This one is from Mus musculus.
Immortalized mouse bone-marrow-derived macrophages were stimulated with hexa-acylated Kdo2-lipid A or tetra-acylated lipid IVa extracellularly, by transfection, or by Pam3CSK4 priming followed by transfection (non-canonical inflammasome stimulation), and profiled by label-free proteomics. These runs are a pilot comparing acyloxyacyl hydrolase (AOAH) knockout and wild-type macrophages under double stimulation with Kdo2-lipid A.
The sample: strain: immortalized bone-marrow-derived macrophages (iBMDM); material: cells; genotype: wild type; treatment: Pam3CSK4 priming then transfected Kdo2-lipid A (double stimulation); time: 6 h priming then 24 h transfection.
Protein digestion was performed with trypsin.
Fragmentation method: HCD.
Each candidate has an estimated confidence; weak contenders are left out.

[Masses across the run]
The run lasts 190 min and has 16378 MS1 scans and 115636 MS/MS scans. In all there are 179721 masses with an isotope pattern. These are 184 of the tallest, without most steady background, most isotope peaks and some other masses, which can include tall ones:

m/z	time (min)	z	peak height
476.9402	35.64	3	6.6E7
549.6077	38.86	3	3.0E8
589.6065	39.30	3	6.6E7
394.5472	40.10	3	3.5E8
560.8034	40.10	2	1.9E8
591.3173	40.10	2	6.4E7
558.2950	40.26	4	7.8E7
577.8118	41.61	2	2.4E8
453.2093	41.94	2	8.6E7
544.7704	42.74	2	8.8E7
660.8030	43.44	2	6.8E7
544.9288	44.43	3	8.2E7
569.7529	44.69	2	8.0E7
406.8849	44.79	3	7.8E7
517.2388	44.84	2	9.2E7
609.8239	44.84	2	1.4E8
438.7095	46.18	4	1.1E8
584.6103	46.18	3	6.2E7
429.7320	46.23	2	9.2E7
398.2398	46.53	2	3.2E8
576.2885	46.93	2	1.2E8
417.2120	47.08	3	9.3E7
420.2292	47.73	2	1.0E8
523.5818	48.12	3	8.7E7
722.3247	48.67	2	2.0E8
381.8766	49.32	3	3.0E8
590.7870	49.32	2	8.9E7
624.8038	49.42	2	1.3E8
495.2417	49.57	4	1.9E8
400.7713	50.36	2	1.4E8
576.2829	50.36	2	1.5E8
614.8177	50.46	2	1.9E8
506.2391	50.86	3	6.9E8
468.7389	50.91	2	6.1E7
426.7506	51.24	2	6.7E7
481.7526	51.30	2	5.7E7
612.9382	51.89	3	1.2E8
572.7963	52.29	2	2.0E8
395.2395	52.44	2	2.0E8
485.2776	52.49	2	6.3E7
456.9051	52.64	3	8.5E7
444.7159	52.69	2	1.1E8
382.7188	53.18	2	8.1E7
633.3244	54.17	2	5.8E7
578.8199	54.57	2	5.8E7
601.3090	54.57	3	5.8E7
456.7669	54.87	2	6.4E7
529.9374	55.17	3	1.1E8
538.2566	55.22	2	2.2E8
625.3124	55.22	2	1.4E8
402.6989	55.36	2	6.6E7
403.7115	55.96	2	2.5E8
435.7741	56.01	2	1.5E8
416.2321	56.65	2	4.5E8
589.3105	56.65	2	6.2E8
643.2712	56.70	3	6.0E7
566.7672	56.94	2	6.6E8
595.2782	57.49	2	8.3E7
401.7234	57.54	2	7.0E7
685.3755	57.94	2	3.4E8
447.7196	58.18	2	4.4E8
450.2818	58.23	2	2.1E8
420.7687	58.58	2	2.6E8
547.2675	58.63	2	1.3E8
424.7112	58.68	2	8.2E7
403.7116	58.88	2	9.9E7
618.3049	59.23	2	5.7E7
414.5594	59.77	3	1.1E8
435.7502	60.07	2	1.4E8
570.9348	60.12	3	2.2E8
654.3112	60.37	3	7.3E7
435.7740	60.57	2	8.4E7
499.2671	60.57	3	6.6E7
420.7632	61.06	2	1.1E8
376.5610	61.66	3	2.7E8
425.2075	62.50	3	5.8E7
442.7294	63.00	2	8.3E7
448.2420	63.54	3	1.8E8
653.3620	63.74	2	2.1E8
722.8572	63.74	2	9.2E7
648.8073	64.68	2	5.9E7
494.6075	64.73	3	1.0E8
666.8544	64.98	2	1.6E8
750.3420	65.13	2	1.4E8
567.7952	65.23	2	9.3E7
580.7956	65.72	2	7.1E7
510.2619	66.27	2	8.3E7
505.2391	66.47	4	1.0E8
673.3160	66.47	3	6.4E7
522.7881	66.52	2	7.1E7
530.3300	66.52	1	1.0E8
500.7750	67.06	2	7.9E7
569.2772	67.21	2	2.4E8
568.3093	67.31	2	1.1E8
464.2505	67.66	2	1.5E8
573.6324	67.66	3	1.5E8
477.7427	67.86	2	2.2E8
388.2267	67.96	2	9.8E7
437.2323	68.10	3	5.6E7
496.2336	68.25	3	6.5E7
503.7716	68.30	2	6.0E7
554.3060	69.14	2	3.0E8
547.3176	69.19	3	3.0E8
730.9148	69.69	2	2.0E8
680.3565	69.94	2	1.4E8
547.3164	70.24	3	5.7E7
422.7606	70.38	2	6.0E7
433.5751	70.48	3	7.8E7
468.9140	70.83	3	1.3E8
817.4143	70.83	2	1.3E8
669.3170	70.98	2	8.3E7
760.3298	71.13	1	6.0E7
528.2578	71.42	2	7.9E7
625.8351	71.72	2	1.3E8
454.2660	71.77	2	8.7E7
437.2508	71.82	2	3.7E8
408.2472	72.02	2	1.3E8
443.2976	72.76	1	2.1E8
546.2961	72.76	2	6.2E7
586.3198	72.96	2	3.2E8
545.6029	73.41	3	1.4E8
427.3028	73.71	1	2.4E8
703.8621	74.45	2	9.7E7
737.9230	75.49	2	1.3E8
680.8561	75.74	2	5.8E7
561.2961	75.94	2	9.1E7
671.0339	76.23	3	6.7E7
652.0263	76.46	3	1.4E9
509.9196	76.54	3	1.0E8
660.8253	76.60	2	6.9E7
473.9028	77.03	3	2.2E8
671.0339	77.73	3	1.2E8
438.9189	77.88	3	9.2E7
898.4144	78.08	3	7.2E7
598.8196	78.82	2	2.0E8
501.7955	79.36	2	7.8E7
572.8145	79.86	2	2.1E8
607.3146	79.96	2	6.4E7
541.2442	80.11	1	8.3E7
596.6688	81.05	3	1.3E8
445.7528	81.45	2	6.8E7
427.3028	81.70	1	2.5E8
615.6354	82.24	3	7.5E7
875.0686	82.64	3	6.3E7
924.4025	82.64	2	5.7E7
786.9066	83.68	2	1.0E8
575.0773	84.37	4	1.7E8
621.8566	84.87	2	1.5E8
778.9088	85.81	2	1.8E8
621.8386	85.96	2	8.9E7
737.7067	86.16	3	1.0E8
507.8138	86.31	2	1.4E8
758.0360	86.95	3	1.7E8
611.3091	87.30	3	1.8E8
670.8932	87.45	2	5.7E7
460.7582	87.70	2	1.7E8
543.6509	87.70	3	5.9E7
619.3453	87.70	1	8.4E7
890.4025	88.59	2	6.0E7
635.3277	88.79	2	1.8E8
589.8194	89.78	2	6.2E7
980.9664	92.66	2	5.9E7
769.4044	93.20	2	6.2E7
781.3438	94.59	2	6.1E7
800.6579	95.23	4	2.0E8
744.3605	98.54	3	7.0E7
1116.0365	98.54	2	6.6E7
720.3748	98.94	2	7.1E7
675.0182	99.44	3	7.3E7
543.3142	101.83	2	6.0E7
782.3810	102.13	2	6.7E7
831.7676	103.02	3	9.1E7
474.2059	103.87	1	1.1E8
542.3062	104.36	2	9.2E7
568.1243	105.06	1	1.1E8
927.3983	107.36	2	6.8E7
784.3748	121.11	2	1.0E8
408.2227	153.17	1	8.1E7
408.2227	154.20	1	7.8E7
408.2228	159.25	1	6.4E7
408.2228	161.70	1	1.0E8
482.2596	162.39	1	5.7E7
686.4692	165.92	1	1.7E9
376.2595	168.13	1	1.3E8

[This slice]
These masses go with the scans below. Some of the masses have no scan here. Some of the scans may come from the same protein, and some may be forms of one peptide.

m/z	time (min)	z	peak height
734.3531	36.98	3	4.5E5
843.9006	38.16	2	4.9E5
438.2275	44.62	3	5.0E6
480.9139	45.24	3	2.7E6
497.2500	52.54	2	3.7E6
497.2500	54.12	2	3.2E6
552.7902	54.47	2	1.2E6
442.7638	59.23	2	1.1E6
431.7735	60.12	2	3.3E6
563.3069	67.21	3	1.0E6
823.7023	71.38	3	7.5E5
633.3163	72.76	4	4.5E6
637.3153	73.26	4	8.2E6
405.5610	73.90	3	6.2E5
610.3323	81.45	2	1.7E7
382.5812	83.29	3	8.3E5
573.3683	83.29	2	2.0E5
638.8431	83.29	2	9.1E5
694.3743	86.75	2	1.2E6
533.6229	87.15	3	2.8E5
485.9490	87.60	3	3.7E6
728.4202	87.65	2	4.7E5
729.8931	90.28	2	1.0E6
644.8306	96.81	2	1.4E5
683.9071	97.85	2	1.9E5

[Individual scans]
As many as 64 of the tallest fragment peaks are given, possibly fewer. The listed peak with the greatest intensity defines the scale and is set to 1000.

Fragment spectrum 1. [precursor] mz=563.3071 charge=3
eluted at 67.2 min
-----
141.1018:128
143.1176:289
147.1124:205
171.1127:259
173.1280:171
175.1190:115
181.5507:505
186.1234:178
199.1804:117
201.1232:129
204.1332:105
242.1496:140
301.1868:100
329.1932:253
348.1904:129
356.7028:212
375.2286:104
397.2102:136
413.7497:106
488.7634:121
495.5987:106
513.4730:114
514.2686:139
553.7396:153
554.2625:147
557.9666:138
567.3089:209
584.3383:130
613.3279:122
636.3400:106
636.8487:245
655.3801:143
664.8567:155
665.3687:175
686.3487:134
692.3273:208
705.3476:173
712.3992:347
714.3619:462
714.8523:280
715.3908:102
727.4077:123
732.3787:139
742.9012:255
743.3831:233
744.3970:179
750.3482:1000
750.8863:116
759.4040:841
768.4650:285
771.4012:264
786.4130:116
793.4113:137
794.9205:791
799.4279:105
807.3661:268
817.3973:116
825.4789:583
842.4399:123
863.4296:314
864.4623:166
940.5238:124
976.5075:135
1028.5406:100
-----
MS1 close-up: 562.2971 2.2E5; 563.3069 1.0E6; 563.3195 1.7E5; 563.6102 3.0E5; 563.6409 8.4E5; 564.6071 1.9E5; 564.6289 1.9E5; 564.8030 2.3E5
Suggested sequence: VADK(cam)IQLINNM(ox)LDK (0.50); alternatively VAD(cam)KIQLINNM(ox)LDK (0.20); alternatively other (0.30)
Too few site-determining ions to place the modification firmly.
Annotated peaks for the leading candidate: y6+ = 750.3482, y12++ = 759.4040, y13++ = 794.9205, b7+ = 825.4789, b6+ = 712.3992, y7+ = 863.4296, a2+ = 143.1176, b13++ = 771.4012, b2+ = 171.1127, b6++ = 356.7028, b5-NH3+ = 567.3089, y1+ = 147.1124, internal IQ = 242.1496, y8+ = 976.5075, y6-CH4SO+ = 686.3487, b5+ = 584.3383, b6-NH3++ = 348.1904, y12-CH4SO++ = 727.4077, y8++ = 488.7634, y13-NH3++ = 786.4130, y12-NH3++ = 750.8863, y7-CH4SO+ = 799.4279, y3+ = 375.2286

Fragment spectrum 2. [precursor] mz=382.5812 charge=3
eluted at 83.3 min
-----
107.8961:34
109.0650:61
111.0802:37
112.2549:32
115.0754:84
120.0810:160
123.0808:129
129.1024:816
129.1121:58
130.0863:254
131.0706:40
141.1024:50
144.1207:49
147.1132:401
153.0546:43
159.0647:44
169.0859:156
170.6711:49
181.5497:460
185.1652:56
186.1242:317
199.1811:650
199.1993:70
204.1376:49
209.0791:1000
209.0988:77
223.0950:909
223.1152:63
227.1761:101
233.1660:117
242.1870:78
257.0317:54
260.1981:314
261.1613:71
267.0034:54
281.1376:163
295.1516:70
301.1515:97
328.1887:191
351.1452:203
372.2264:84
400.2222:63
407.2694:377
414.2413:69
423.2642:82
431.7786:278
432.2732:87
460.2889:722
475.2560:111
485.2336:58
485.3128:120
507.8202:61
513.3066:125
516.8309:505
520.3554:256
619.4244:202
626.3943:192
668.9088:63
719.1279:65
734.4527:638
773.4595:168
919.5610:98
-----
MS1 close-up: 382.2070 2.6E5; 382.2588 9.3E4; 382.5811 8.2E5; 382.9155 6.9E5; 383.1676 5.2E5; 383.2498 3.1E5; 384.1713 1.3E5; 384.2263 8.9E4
Suggested sequence: LLGKDVLFLK (0.99)
Annotated peaks: y1-H2O+ = 129.1024, y8++ = 460.2889, a2+ = 199.1811, y6+ = 734.4527, y9++ = 516.8309, y1+ = 147.1132, y3+ = 407.2694, internal GK = 186.1242, y2+ = 260.1981, y7++ = 431.7786, y4+ = 520.3554, y1-NH3+ = 130.0863, y5+ = 619.4244, b6+ = 626.3943, internal DVL = 328.1887, immonium F = 120.0810, internal LF-CO = 233.1660, b2+ = 227.1761, y8+ = 919.5610, internal GKD = 301.1515, y7-NH3++ = 423.2642, y2-H2O+ = 242.1870, internal LF = 261.1613, internal LGKD = 414.2413, internal GKDV = 400.2222, y9-H2O++ = 507.8202, y3++ = 204.1376

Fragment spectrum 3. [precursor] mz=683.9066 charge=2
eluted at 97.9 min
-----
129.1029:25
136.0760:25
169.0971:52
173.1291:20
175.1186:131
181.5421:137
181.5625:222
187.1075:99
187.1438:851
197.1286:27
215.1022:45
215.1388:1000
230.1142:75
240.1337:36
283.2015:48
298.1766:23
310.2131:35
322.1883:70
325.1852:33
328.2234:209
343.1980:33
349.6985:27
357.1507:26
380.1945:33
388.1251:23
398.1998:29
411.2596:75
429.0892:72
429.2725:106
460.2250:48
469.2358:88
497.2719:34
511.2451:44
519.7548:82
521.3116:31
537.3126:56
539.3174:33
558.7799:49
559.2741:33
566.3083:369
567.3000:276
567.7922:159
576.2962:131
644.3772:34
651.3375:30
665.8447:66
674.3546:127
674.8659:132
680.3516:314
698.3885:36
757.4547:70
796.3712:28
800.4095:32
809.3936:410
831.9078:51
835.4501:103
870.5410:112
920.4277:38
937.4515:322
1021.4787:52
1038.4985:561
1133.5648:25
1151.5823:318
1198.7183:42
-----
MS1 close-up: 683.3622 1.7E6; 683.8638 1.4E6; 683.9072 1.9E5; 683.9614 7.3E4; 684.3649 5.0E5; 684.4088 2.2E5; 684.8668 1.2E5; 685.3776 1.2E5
Suggested sequence: PAAGTVILLENLR (0.80); alternatively other (0.20)
Annotated peaks: y1+ = 175.1186, y7+ = 870.5410, y6+ = 757.4547, b2+ = 169.0971, y11+ = 1198.7183, b3+ = 240.1337, b6+ = 497.2719, y5+ = 644.3772, b5-H2O+ = 380.1945, b5+ = 398.1998

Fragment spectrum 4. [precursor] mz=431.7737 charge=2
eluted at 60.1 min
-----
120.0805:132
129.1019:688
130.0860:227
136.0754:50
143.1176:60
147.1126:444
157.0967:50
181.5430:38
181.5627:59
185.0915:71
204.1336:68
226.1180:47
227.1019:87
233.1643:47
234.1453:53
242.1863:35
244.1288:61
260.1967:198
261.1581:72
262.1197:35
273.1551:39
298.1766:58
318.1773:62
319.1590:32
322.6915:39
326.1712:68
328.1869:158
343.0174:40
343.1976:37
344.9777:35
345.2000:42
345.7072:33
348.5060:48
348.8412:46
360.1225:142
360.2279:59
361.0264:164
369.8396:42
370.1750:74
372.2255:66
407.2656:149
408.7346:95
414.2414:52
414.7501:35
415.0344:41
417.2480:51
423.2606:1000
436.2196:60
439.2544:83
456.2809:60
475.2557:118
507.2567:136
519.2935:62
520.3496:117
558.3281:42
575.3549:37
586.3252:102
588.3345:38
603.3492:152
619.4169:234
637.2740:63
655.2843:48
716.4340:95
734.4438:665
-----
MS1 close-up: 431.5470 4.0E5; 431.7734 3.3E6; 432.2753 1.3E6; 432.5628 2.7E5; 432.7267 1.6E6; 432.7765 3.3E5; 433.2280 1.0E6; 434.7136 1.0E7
Against scan 2, the neutral mass is about 283.19 Da lighter. Shared peaks include that scan's y1+, y2+, y3+, y4+, y5+ and y6+. Shifted by that mass: scan 2's b6+ to 343.1976 (b3+ here).
Suggested sequence: KDVLFLK (0.65); alternatively KDVIFLK (0.30)
I/L variants: identical fragment masses.
Annotated peaks for the leading candidate: p-NH3++ = 423.2606, y1-H2O+ = 129.1019, y6+ = 734.4438, y1+ = 147.1126, y5+ = 619.4169, y1-NH3+ = 130.0860, y2+ = 260.1967, internal DVL = 328.1869, b5+ = 603.3492, y3+ = 407.2656, immonium F = 120.0805, internal DVLF = 475.2557, y4+ = 520.3496, b5-NH3+ = 586.3252, b6+ = 716.4340, b2-NH3+ = 227.1019, b4-NH3+ = 439.2544, internal LF = 261.1581, b3-NH3+ = 326.1712, b2+ = 244.1288, b4+ = 456.2809, internal VLF = 360.2279, internal LF-CO = 233.1643, b2-H2O+ = 226.1180, a5+ = 575.3549, b3+ = 343.1976, y2-H2O+ = 242.1863

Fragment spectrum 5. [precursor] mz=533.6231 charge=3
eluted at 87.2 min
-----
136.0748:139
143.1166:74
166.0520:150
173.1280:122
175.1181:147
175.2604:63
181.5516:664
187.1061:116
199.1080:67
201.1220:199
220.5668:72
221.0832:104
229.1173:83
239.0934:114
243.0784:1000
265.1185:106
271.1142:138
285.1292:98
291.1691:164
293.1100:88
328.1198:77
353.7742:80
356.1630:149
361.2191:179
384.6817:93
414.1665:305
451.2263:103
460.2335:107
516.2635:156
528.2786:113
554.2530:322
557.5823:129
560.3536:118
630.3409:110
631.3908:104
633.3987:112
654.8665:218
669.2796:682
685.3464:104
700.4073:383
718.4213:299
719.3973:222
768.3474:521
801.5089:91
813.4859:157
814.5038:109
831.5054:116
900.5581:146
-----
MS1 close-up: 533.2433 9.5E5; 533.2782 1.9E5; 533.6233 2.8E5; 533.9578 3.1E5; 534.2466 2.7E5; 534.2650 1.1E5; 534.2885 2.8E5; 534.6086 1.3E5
Suggested sequence: HPVILASIVDSYER (0.99)
Annotated peaks: y5+ = 669.2796, y6+ = 768.3474, b7-H2O+ = 700.4073, y4+ = 554.2530, b7+ = 718.4213, b8-H2O+ = 813.4859, y1+ = 175.1181, immonium Y = 136.0748, b5+ = 560.3536, b8+ = 831.5054, b6+ = 631.3908, y6++ = 384.6817

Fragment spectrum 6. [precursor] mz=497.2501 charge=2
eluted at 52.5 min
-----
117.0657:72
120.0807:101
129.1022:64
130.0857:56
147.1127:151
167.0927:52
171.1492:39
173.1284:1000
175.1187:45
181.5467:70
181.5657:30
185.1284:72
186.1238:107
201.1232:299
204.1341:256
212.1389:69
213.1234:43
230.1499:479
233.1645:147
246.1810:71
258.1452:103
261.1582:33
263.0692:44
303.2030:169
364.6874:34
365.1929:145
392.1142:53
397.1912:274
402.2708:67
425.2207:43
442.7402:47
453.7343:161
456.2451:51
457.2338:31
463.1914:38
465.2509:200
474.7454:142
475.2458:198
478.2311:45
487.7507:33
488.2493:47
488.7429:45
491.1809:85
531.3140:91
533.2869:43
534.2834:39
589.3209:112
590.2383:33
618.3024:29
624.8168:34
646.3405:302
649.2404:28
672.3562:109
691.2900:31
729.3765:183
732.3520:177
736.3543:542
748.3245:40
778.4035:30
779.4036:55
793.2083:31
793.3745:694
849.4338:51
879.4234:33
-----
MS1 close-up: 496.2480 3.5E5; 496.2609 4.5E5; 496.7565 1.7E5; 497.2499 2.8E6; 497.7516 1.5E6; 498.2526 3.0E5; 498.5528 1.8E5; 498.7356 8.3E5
Suggested sequence: SLM(ox)DE(cam)VVK (0.30); alternatively SLM(ox)DEVVK(cam) (0.15); alternatively other (0.55)
Too few site-determining ions to place the modification firmly.
Annotated peaks for the leading candidate: a2+ = 173.1284, y6+ = 793.3745, y5+ = 646.3405, b2+ = 201.1232, y6++ = 397.1912, p-CH4SO++ = 465.2509, y6-CH4SO+ = 729.3765, y7++ = 453.7343, y1+ = 147.1127, y6-CH4SO++ = 365.1929, y4+ = 531.3140, y2+ = 246.1810, y1-H2O+ = 129.1022, y1-NH3+ = 130.0857, p-H2O++ = 488.2493, internal M(ox)D = 263.0692, b6+ = 748.3245

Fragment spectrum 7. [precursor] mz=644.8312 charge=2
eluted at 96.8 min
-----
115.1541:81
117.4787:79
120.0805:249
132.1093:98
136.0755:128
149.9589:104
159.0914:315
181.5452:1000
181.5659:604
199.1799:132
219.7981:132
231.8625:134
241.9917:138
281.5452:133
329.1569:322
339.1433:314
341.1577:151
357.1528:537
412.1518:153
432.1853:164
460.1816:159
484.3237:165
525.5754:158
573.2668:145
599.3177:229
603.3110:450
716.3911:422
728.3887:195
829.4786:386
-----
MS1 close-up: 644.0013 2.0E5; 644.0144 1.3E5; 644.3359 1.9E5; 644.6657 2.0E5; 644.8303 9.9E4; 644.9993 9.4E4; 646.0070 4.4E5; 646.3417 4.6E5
Suggested sequence: SDAWLLGLNDGK (0.90)
Annotated peaks: y6+ = 603.3110, y7+ = 716.3911, y8+ = 829.4786, immonium W = 159.0914, a4+ = 432.1853, b4+ = 460.1816, b5+ = 573.2668

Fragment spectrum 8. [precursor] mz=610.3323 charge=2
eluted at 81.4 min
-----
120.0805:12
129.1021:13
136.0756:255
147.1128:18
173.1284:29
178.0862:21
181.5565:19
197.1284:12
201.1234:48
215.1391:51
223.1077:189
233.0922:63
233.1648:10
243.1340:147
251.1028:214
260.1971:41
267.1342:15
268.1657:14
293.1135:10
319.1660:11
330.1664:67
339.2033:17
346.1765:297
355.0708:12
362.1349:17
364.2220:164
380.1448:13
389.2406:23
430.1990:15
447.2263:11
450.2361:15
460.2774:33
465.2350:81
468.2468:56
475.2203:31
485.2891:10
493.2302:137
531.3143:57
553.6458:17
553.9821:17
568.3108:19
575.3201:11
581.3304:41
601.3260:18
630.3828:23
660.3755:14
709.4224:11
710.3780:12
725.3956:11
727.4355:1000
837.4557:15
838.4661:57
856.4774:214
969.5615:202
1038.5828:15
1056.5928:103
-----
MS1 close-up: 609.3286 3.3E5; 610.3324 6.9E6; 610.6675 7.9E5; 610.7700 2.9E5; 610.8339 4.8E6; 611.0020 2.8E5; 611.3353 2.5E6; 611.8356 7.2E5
Suggested sequence: YSLEPVAAELK (0.99)
Annotated peaks: y7+ = 727.4355, b3-H2O+ = 346.1765, immonium Y = 136.0756, b2+ = 251.1028, y8+ = 856.4774, y9+ = 969.5615, a2+ = 223.1077, y7++ = 364.2220, internal LE = 243.1340, b4+ = 493.2302, y10+ = 1056.5928, a4+ = 465.2350, internal SLE = 330.1664, b2-H2O+ = 233.0922, y5+ = 531.3143, y8-H2O+ = 838.4661, internal PVAAE = 468.2468, internal LE-CO = 215.1391, internal SL = 201.1234, y2+ = 260.1971, internal PVAAEL = 581.3304, y4+ = 460.2774, b4-H2O+ = 475.2203, internal SL-CO = 173.1284, y3+ = 389.2406, y6+ = 630.3828, y1+ = 147.1128, p-H2O++ = 601.3260, internal PVAA = 339.2033, y10-H2O+ = 1038.5828, internal PVA = 268.1657, y1-H2O+ = 129.1021, internal PV = 197.1284, y7-H2O+ = 709.4224, y9++ = 485.2891

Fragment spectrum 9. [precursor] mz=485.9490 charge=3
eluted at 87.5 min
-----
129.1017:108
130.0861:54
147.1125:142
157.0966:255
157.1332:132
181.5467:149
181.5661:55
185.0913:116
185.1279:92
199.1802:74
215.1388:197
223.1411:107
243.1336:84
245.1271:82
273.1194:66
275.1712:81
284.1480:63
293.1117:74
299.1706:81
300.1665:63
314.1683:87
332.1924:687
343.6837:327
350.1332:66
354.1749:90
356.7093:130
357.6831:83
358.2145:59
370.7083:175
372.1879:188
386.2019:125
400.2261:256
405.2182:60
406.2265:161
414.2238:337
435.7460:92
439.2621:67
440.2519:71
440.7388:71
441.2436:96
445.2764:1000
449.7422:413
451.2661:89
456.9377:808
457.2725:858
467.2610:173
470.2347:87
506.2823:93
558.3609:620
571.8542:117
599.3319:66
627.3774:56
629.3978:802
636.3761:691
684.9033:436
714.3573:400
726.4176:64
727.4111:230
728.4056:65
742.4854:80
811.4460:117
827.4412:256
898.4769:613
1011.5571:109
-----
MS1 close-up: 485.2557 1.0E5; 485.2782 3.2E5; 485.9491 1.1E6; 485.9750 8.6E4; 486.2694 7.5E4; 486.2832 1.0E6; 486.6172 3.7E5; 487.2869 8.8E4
Suggested sequence: SPERPFLAILGGAK (0.99)
Annotated peaks: y5+ = 445.2764, y13+++ isotope = 457.2725, y13+++ = 456.9377, y7+ = 629.3978, y12++ = 636.3761, y4+ = 332.1924, y6+ = 558.3609, b8+ = 898.4769, y13++ = 684.9033, b8++ = 449.7422, b6+ = 714.3573, b7++ = 414.2238, b7+ = 827.4412, a2+ = 157.0966, y1+ = 147.1125, internal LA-CO = 157.1332, y11++ = 571.8542, b2+ = 185.0913, b9+ = 1011.5571, y1-H2O+ = 129.1017, y5++ = 223.1411, b9++ = 506.2823, internal LA = 185.1279, b4+ = 470.2347, b6++ = 357.6831, internal PF = 245.1271, internal LGGA = 299.1706, y3+ = 275.1712, y8+ = 742.4854, b8-H2O++ = 440.7388, b5++ = 284.1480, b7-H2O++ = 405.2182, internal PFL = 358.2145, y12-H2O++ = 627.3774, y1-NH3+ = 130.0861

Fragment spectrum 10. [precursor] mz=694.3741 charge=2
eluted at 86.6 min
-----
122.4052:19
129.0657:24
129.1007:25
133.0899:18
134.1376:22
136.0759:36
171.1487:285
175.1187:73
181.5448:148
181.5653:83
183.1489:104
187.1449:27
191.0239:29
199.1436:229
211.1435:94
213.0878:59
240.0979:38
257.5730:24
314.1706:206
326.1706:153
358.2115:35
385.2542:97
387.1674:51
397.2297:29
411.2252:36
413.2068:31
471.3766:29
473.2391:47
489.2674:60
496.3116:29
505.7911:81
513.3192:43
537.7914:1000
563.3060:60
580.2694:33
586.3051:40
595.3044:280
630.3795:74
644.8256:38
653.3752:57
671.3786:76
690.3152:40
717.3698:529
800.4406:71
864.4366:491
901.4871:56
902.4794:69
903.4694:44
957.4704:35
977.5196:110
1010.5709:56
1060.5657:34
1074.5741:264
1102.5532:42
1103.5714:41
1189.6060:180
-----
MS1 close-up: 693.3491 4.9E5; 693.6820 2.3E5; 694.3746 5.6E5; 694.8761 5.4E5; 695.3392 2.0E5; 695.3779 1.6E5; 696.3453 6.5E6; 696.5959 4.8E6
Suggested sequence: VVDPLFGM(ox)QPIR (0.99)
Annotated peaks: y9++ = 537.7914, y6+ = 717.3698, y7+ = 864.4366, a2+ = 171.1487, y10++ = 595.3044, y9+ = 1074.5741, b2+ = 199.1436, b3+ = 314.1706, y10+ = 1189.6060, internal DPL = 326.1706, y8+ = 977.5196, internal PL-CO = 183.1489, y3+ = 385.2542, internal PL = 211.1435, y9-CH4SO++ = 505.7911, b6+ = 671.3786, y1+ = 175.1187, y7-CH4SO+ = 800.4406, y10-CH4SO++ = 563.3060, y8++ = 489.2674, internal DP = 213.0878, y6-CH4SO+ = 653.3752, y9-CH4SO+ = 1010.5709, internal DPLF = 473.2391, y4+ = 513.3192, y10-H2O++ = 586.3051, b4+ = 411.2252, internal PLF = 358.2115

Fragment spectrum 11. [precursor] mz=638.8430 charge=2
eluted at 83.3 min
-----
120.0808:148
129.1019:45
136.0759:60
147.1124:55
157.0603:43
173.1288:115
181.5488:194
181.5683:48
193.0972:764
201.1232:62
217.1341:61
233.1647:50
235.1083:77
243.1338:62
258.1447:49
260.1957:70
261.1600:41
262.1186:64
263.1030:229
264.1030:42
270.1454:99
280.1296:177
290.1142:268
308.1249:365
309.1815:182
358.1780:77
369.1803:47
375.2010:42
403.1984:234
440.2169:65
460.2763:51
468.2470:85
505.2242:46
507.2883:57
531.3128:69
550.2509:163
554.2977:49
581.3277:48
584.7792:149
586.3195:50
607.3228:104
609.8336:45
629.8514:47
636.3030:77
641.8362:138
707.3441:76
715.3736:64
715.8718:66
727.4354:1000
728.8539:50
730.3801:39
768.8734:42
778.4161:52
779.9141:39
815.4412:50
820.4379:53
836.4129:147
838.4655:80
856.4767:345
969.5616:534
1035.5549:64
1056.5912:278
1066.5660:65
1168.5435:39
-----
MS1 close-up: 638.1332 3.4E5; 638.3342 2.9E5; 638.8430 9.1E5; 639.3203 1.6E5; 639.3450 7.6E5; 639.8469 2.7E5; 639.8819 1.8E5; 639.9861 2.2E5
Compared with scan 8, the neutral mass is about 57.02 Da heavier. Recurring here: that scan's y1+, y2+, y4+, y5+, y7+, y8+, y9+ and y10+. Shifted by that mass: that scan's b2+ to 308.1249, b4+ to 550.2509.
Suggested sequence: (cam)-YSLEPVAAELK (0.80); alternatively other (0.20)
Annotated peaks: y7+ = 727.4354, a1+ = 193.0972, y9+ = 969.5616, b2+ = 308.1249, y8+ = 856.4767, y10+ = 1056.5912, b2-H2O+ = 290.1142, b3-H2O+ = 403.1984, a2+ = 280.1296, b4+ = 550.2509, internal SL-CO = 173.1288, internal PVAAE = 468.2470, y8-H2O+ = 838.4655, y2+ = 260.1957, y5+ = 531.3128, internal LE = 243.1338, internal SL = 201.1232, immonium Y = 136.0759, y1+ = 147.1124, y4+ = 460.2763, internal PVAAEL = 581.3277, y1-H2O+ = 129.1019

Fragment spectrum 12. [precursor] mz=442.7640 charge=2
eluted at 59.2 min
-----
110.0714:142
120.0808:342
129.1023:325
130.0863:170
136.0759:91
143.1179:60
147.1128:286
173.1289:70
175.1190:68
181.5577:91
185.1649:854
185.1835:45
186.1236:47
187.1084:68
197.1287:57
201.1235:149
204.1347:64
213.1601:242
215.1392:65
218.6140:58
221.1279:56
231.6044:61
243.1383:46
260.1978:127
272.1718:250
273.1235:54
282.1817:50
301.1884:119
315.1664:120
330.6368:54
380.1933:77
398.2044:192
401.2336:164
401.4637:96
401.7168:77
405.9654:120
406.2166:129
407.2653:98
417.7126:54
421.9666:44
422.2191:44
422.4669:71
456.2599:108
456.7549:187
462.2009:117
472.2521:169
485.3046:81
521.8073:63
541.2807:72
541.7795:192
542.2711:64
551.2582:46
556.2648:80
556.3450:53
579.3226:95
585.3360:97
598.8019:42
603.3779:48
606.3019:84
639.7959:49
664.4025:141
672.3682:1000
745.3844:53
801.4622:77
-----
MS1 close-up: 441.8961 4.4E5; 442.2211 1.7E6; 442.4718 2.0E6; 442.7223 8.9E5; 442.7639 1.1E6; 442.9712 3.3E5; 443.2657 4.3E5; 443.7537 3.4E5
Suggested sequence: VTVNIGPGK (0.80); alternatively other (0.20)
Annotated peaks: y1-H2O+ = 129.1023, y1+ = 147.1128, y1-NH3+ = 130.0863, b2+ = 201.1235, y3+ = 301.1884, y6+ = 585.3360, a2+ = 173.1289, y2-NH3+ = 187.1084, y2+ = 204.1347, b3-H2O+ = 282.1817, y2-H2O+ = 186.1236

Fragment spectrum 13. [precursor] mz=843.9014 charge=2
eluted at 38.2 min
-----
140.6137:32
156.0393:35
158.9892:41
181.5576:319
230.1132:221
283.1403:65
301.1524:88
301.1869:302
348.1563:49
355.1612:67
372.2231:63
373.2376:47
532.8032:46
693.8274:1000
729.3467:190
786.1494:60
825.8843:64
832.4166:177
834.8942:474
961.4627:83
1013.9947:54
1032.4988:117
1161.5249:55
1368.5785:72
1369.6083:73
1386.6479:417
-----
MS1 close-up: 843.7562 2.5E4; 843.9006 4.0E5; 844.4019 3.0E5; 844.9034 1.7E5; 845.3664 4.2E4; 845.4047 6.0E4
Suggested sequence: QTAPGAEAEGSTSQAPGK (0.90)
Annotated peaks: y15++ = 693.8274, p-H2O++ = 834.8942, y15+ = 1386.6479, y3+ = 301.1869, b2+ = 230.1132, y16++ = 729.3467, y9+ = 832.4166, y11+ = 1032.4988, b3+ = 301.1524, y10+ = 961.4627, internal PGAE = 355.1612, b3-H2O+ = 283.1403, y4+ = 372.2231

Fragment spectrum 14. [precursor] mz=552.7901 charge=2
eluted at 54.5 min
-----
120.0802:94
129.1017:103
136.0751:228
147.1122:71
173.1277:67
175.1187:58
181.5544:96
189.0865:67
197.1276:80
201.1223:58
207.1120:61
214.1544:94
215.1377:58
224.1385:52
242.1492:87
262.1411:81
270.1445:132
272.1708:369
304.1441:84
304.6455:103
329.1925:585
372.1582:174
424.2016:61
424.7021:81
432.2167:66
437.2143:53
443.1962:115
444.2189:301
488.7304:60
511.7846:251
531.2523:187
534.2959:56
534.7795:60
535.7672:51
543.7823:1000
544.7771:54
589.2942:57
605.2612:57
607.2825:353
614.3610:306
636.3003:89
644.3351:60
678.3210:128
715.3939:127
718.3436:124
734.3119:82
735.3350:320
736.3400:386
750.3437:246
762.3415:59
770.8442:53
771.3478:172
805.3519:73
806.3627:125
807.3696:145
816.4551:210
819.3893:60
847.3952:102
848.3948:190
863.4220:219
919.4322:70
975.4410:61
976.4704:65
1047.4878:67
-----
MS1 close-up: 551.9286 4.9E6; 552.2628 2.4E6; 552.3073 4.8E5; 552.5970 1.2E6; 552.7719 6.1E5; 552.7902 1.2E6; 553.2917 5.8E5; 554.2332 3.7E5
Suggested sequence: QLINNM(ox)LDK (0.70); alternatively other (0.30)
Annotated peaks: p-H2O++ = 543.7823, y6+ = 750.3437, y7+ = 863.4220, y1-H2O+ = 129.1017, a2+ = 214.1544, y5+ = 636.3003, b2+ = 242.1492, y2+ = 262.1411, y1+ = 147.1122, y7++ = 432.2167, b2-H2O+ = 224.1385

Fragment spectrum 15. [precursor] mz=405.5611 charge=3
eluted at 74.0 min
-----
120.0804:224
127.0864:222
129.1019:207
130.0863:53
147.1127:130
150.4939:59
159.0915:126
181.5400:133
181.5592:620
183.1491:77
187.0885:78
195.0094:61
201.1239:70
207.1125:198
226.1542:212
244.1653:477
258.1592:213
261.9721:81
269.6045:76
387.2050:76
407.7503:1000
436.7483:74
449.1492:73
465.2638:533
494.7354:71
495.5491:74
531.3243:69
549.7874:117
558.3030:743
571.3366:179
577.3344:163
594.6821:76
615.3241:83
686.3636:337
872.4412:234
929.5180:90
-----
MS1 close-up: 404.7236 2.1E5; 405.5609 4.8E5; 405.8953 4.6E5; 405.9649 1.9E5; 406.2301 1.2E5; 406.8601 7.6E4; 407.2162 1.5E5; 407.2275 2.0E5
Suggested sequence: VWDVRPFAPK (0.95)
Annotated peaks: y7++ = 407.7503, y9++ = 558.3030, y8++ = 465.2638, y2+ = 244.1653, immonium F = 120.0804, a2+ = 258.1592, y2-H2O+ = 226.1542, y1-H2O+ = 129.1019, y1+ = 147.1127, immonium W = 159.0915, y9-NH3++ = 549.7874, y8+ = 929.5180, y1-NH3+ = 130.0863

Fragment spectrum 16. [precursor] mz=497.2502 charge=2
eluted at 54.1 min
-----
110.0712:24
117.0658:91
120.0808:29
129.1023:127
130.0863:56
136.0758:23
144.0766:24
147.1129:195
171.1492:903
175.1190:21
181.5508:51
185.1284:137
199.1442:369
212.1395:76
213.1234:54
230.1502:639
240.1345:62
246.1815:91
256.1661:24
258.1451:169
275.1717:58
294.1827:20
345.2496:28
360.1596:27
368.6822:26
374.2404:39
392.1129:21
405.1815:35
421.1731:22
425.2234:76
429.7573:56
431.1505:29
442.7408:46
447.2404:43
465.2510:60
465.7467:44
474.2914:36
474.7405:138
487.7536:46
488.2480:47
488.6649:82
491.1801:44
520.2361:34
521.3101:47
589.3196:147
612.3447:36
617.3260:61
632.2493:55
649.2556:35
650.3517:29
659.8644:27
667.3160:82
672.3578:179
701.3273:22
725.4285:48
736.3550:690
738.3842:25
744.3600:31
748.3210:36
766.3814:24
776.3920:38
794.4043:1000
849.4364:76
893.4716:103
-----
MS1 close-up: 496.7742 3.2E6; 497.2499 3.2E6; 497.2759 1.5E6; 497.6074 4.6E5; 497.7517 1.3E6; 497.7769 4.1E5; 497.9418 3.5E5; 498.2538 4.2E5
Suggested sequence: (cam)-SLM(ox)DEVVK (0.80); alternatively other (0.20)
Annotated peaks: y6+ = 736.3550, a2+ = 230.1502, y1+ = 147.1129, y6-CH4SO+ = 672.3578, b2+ = 258.1451, y5+ = 589.3196, y1-H2O+ = 129.1023, a1+ = 117.0658, y2+ = 246.1815, y7+ = 849.4364, y7++ = 425.2234, b2-H2O+ = 240.1345, p-CH4SO++ = 465.2510, y1-NH3+ = 130.0863, p-H2O++ = 488.2480, internal M(ox)DEV = 491.1801, b6+ = 748.3210, y4+ = 474.2914, b3+ = 405.1815, b5+ = 649.2556, y3+ = 345.2496, y6++ = 368.6822, internal M(ox)DE = 392.1129

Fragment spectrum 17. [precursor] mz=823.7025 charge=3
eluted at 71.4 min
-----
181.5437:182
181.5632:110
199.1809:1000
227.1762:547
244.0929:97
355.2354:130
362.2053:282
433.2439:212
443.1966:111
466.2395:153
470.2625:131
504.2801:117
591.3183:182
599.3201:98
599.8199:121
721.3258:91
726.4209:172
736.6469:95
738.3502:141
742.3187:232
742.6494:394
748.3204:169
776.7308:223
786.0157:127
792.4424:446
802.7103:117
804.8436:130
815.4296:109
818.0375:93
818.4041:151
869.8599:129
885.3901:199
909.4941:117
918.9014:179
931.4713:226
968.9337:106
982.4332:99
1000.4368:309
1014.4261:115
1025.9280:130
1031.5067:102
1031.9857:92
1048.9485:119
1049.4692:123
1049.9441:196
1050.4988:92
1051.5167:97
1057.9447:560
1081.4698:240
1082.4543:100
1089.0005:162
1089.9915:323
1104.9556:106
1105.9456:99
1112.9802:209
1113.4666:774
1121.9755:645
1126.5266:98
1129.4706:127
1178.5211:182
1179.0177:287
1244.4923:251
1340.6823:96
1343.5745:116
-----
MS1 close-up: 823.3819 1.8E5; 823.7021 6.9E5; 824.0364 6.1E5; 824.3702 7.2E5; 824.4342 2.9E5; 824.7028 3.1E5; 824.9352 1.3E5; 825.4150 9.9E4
Suggested sequence: ILQDYVEHQVDDEM(ox)M(ox)SAASQK (0.99)
Annotated peaks: a2+ = 199.1809, y19-NH3++ = 1113.4666, y19++ = 1121.9755, y18++ = 1057.9447, b2+ = 227.1762, y17++ = 1000.4368, y20++ isotope = 1179.0177, y3+ = 362.2053, y11+ = 1244.4923, y4+ = 433.2439, y19-H2O++ = 1112.9802, y8+ = 885.3901, y6+ = 591.3183, y20++ = 1178.5211, y16++ = 918.9014, y19+++ = 748.3204, y7+ = 738.3502, b4+ = 470.2625, y14++ = 804.8436, b3+ = 355.2354, y20+++ = 786.0157, y10+ = 1129.4706, y18-H2O++ = 1048.9485, y5+ = 504.2801, y12+ = 1343.5745, y9+ = 1014.4261, y8++ = 443.1966, internal QD = 244.0929, b11+ = 1340.6823, p-NH3+++ = 818.0375, y7-NH3+ = 721.3258

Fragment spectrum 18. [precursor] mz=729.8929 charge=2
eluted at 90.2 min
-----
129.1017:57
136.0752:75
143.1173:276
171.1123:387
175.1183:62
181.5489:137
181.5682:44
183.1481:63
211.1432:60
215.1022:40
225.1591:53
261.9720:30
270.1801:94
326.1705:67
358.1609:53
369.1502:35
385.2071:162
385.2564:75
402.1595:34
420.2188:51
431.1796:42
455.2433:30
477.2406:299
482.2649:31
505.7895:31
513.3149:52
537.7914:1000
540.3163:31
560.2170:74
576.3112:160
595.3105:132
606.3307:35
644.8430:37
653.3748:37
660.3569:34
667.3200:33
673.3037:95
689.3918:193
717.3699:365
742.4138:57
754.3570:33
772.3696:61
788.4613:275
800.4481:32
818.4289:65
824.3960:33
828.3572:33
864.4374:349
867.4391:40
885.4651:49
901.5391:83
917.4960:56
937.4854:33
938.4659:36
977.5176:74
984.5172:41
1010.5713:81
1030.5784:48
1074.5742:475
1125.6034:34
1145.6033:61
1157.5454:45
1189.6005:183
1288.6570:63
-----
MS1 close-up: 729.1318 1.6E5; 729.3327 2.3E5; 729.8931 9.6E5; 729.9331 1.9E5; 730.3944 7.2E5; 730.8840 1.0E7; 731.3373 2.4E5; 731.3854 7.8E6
Relative to scan 10, this peptide measures about 71.04 Da heavier. The peaks in common include that scan's y4+, y6+, y7+, y8+, y9+, y9++, y10+ and y10++. Moved by the same mass: scan 10's b2+ to 270.1801 (b3+ here), b3+ to 385.2071 (b4+ here), b4+ to 482.2649 (b5+ here), b6+ to 742.4138 (b7+ here).
Suggested sequence: AVVDPLFGM(ox)QPIR (0.99)
Annotated peaks: y9++ = 537.7914, y9+ = 1074.5742, b2+ = 171.1123, y6+ = 717.3699, y7+ = 864.4374, a2+ = 143.1173, y10+ = 1189.6005, b4+ = 385.2071, y10++ = 595.3105, b3+ = 270.1801, y9-CH4SO+ = 1010.5713, y3+ = 385.2564, y8+ = 977.5176, internal DPL = 326.1705, y11+ = 1288.6570, internal PL-CO = 183.1481, y1+ = 175.1183, internal PL = 211.1432, b7+ = 742.4138, y4+ = 513.3149, internal VD = 215.1022, y11++ = 644.8430, y6-CH4SO+ = 653.3748, y10-CH4SO+ = 1125.6034, y5+ = 660.3569, b5+ = 482.2649, y9-CH4SO++ = 505.7895

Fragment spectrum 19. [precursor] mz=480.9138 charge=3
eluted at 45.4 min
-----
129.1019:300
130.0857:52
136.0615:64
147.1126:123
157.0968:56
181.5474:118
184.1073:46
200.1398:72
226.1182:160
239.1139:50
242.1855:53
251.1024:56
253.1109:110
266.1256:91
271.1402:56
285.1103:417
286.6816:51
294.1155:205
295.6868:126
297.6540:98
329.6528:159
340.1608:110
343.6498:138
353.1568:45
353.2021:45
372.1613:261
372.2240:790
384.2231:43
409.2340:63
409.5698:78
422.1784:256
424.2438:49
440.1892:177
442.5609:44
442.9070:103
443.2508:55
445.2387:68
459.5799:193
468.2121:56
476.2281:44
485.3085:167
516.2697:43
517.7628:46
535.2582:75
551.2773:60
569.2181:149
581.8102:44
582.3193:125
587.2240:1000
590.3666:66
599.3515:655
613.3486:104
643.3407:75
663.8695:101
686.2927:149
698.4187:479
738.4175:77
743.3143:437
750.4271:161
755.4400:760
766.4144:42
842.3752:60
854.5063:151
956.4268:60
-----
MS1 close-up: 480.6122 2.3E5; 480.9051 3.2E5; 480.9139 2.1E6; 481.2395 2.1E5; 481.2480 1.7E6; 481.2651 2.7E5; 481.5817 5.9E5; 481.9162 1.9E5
Suggested sequence: (cam)-AHSSM(ox)VGVNLPQK (0.65); alternatively AH(cam)SSM(ox)VGVNLPQK (0.10); alternatively other (0.25)
Too few site-determining ions to place the modification firmly.
Annotated peaks for the leading candidate: b5+ = 587.2240, y3+ = 372.2240, y7+ = 755.4400, y5+ = 599.3515, y6+ = 698.4187, b7+ = 743.3143, b5-H2O++ = 285.1103, y1-H2O+ = 129.1019, b7++ = 372.1613, b4-H2O+ = 422.1784, b5++ = 294.1155, p-CH4SO+++ = 459.5799, b4+ = 440.1892, y4+ = 485.3085, internal PQ = 226.1182, y8+ = 854.5063, b5-H2O+ = 569.2181, b6+ = 686.2927, b6++ = 343.6498, y5-NH3+ = 582.3193, y1+ = 147.1126, b2+ = 266.1256, y7-NH3+ = 738.4175, b10++ = 535.2582, b8+ = 842.3752, b9+ = 956.4268, internal GVN = 271.1402, internal VG = 157.0968, y1-NH3+ = 130.0857, b3+ = 353.1568, internal GVNL = 384.2231

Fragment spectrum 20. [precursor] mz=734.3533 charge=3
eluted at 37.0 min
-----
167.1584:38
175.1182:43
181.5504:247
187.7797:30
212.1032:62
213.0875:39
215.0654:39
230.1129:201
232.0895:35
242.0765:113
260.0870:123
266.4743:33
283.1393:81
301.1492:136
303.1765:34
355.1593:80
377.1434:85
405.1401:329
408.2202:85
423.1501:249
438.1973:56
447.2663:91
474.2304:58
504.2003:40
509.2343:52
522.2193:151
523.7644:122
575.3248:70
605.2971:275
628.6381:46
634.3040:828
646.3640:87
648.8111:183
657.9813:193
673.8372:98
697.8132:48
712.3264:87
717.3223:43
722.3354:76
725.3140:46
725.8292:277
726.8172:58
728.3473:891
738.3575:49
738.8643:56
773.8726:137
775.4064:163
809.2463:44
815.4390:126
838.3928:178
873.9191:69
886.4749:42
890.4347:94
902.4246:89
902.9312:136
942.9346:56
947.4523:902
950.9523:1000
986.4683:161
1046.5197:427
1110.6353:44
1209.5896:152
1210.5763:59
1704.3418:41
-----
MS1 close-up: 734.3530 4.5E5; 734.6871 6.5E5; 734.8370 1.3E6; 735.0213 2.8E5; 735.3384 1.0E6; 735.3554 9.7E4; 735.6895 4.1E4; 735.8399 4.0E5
Relative to scan 13, this peptide measures about 514.25 Da heavier. The peaks in common include scan 13's b2+ and b3+. Moved by the same mass, divided by the ion's charge: that scan's y3+ to 815.4390 (y8+ here), y4+ to 886.4749 (y9+ here), y15++ to 950.9523 (y20++ here), y16++ to 986.4683 (y21++ here).
Suggested sequence: QTAPGAEAEGSTSQAPGKTEGAR (0.99)
Annotated peaks: y20++ = 950.9523, p-H2O+++ = 728.3473, y20+++ = 634.3040, b2+ = 230.1129, y21+++ = 657.9813, y17++ = 838.3928, y21++ = 986.4683, y16++ = 773.8726, b3+ = 301.1492, y19++ isotope = 902.9312, y8+ = 815.4390, y14++ = 673.8372, y19++ = 902.4246, y8++ = 408.2202, b3-H2O+ = 283.1393, internal PGAE = 355.1593, y18++ = 873.9191, b2-H2O+ = 212.1032, b5-NH3+ = 438.1973, y15++ isotope = 738.8643, b6-NH3+ = 509.2343, y15++ = 738.3575, y1+ = 175.1182, y9+ = 886.4749, b2-NH3+ = 213.0875, y3+ = 303.1765

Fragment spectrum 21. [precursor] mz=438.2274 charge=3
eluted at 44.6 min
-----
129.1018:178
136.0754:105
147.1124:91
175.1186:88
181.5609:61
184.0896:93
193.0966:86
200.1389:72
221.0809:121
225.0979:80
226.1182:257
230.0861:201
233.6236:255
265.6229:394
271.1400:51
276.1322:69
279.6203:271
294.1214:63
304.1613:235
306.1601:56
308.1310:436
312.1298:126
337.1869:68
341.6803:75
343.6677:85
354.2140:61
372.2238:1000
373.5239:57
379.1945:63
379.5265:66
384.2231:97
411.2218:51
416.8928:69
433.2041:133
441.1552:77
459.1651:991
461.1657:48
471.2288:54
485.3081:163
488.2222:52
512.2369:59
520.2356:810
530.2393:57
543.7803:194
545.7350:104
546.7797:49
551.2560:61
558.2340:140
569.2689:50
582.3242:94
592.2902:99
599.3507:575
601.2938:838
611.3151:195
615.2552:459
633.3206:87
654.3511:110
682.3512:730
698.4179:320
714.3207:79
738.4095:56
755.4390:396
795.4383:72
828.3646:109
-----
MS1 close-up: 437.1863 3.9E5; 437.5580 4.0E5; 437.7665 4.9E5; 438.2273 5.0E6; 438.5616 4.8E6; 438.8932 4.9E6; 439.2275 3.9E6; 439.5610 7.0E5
Suggested sequence: HSSM(ox)VGVNLPQK (0.99)
Annotated peaks: y3+ = 372.2238, b4+ = 459.1651, y5+ = 599.3507, b6+ = 615.2552, b6++ = 308.1310, y7+ = 755.4390, y6+ = 698.4179, b5++ = 279.6203, internal PQ = 226.1182, b4++ = 230.0861, y1-H2O+ = 129.1018, y4+ = 485.3081, b5+ = 558.2340, b3+ = 312.1298, b4-H2O++ = 221.0809, b8+ = 828.3646, internal GVNL = 384.2231, y5-NH3+ = 582.3242, y1+ = 147.1124, b2+ = 225.0979, b7+ = 714.3207, b4-H2O+ = 441.1552, p-CH4SO+++ = 416.8928, b3-H2O+ = 294.1214, b6-CH4SO+ = 551.2560, y3-H2O+ = 354.2140, a5+ = 530.2393, y7-NH3+ = 738.4095, b9++ = 471.2288, internal GVN = 271.1400

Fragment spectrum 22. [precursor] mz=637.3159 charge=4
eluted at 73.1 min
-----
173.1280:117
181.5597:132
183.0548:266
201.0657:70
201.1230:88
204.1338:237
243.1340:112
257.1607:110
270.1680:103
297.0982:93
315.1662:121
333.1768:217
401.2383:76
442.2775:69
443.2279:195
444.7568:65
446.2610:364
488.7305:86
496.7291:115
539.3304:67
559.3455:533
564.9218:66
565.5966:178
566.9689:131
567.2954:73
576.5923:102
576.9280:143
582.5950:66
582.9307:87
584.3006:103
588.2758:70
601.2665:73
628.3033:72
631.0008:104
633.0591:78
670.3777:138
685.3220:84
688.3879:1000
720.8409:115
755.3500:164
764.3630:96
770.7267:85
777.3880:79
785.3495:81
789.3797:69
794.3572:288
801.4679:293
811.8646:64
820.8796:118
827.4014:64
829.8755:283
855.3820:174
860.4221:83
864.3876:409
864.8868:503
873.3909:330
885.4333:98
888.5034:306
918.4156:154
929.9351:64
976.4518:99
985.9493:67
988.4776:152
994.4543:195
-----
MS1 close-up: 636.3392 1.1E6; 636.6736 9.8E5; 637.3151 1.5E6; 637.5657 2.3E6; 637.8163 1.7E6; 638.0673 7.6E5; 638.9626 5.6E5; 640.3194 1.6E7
Suggested sequence: W(diox)NTEDKVSHVSTGGGASLELLEGK (0.30); alternatively other (0.70)
Annotated peaks: y6+ = 688.3879, y5+ = 559.3455, b17-NH3++ = 864.8868, b17-H2O++ = 864.3876, y4+ = 446.2610, b17++ = 873.3909, y8+ = 888.5034, y7+ = 801.4679, b15++ = 794.3572, b16++ = 829.8755, y2+ = 204.1338, y3+ = 333.1768, b19++ = 994.4543, y6-H2O+ = 670.3777, y3-H2O+ = 315.1662, internal SL-CO = 173.1280, internal LE = 243.1340, internal SL = 201.1230, b17+++ isotope = 582.9307, b15-H2O++ = 785.3495, p-NH3++++ = 633.0591, y7++ = 401.2383, b19-NH3++ = 985.9493, b17+++ = 582.5950, y8++ = 444.7568, b18++ = 929.9351

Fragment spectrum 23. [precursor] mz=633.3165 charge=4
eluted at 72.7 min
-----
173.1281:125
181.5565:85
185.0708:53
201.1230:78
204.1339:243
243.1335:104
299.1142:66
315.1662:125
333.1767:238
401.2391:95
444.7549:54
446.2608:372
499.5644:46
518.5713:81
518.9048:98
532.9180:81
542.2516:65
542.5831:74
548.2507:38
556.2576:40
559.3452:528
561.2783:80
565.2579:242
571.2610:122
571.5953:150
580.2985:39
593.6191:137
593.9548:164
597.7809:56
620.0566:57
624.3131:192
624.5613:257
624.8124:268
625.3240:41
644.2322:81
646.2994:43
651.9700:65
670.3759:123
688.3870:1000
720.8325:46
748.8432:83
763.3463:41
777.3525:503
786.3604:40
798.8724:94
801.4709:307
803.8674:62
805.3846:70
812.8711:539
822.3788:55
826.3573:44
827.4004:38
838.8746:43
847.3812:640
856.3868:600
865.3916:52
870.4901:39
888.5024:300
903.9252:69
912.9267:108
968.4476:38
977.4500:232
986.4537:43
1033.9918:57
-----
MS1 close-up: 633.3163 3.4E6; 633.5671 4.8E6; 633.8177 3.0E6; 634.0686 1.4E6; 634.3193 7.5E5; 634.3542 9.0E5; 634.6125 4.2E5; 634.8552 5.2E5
Suggested sequence: W(ox)NTEDKVSHVSTGGGASLELLEGK (0.30); alternatively WNTEDKVSH(ox)VSTGGGASLELLEGK (0.05); alternatively other (0.65)
Too few site-determining ions to place the modification firmly.
Annotated peaks for the leading candidate: y6+ = 688.3870, b17-H2O++ = 856.3868, b16-H2O++ = 812.8711, y5+ = 559.3452, b15-H2O++ = 777.3525, y4+ = 446.2608, y7+ = 801.4709, y8+ = 888.5024, y2+ = 204.1339, y3+ = 333.1767, b19-H2O++ = 977.4500, internal SL-CO = 173.1281, y3-H2O+ = 315.1662, y6-H2O+ = 670.3759, b18-H2O++ = 912.9267, internal LE = 243.1335, y7++ = 401.2391, b14-H2O++ = 748.8432, b5-H2O+ = 644.2322, internal SL = 201.1230, b2-H2O+ = 299.1142, b20-H2O++ = 1033.9918, b10-H2O++ = 597.7809, y8++ = 444.7549, b17++ = 865.3916, b19++ = 986.4537, b15++ = 786.3604, y8-H2O+ = 870.4901, b16+++ = 548.2507

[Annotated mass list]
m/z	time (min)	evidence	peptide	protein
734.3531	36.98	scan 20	QTAPGAEAEGSTSQAPGKTEGAR	Txlna
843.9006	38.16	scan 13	QTAPGAEAEGSTSQAPGK	Txlna
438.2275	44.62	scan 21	HSSM(ox)VGVNLPQK	Pgk1
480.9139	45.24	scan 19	(cam)-AHSSM(ox)VGVNLPQK (uncertain)	Pgk1, if the peptide is right
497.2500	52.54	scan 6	SLM(ox)DE(cam)VVK (only a guess)	Pgk1, if the peptide is right
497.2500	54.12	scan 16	(cam)-SLM(ox)DEVVK (uncertain)	Pgk1, if the peptide is right
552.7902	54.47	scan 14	QLINNM(ox)LDK (uncertain)	Pgk1, if the peptide is right
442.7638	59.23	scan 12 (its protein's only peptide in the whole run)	VTVNIGPGK (uncertain)	Cd300lf, if the peptide is right (rests on one peptide)
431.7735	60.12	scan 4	KDVLFLK (I or L uncertain)	Pgk1 (or a close relative)
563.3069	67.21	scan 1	VADK(cam)IQLINNM(ox)LDK (uncertain)	Pgk1, if the peptide is right
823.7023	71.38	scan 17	ILQDYVEHQVDDEM(ox)M(ox)SAASQK	Asns
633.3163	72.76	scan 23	W(ox)NTEDKVSHVSTGGGASLELLEGK (only a guess)	Pgk1, if the peptide is right
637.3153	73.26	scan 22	W(diox)NTEDKVSHVSTGGGASLELLEGK (only a guess)	Pgk1, if the peptide is right
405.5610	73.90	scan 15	VWDVRPFAPK	Snrnp40
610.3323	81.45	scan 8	YSLEPVAAELK	Pgk1
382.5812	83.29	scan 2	LLGKDVLFLK	Pgk1
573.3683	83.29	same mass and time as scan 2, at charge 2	LLGKDVLFLK	Pgk1
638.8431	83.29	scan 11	(cam)-YSLEPVAAELK (uncertain)	Pgk1, if the peptide is right
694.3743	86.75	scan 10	VVDPLFGM(ox)QPIR	Asns
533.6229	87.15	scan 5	HPVILASIVDSYER	Eif3f
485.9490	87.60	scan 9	SPERPFLAILGGAK	Pgk1
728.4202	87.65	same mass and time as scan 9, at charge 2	SPERPFLAILGGAK	Pgk1
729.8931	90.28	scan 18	AVVDPLFGM(ox)QPIR	Asns
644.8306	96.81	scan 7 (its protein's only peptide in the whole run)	SDAWLLGLNDGK	Trim30a (rests on one peptide)
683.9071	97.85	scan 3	PAAGTVILLENLR (uncertain)	Pgk1, if the peptide is right

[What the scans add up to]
- Scans 2, 4, 8, 9 and 21: 5 peptides of Phosphoglycerate kinase 1 (Pgk1, P09411). These scans cover residues 76-86, 88-97, 173-184 and 203-216 of its 417 residues. 1 of the peptides could also come from a close relative. Scans 1, 3, 6, 11, 14, 16, 19, 22 and 23 may belong here too.
- Scans 10, 17 and 18: 3 peptides of Asparagine synthetase [glutamine-hydrolyzing] (Asns, Q61024). These scans cover residues 51-63 and 484-504 of its 561 residues.
- Scans 13 and 20: 2 peptides of Alpha-taxilin (Txlna, Q6PAM1). These scans cover residues 36-58 of its 554 residues.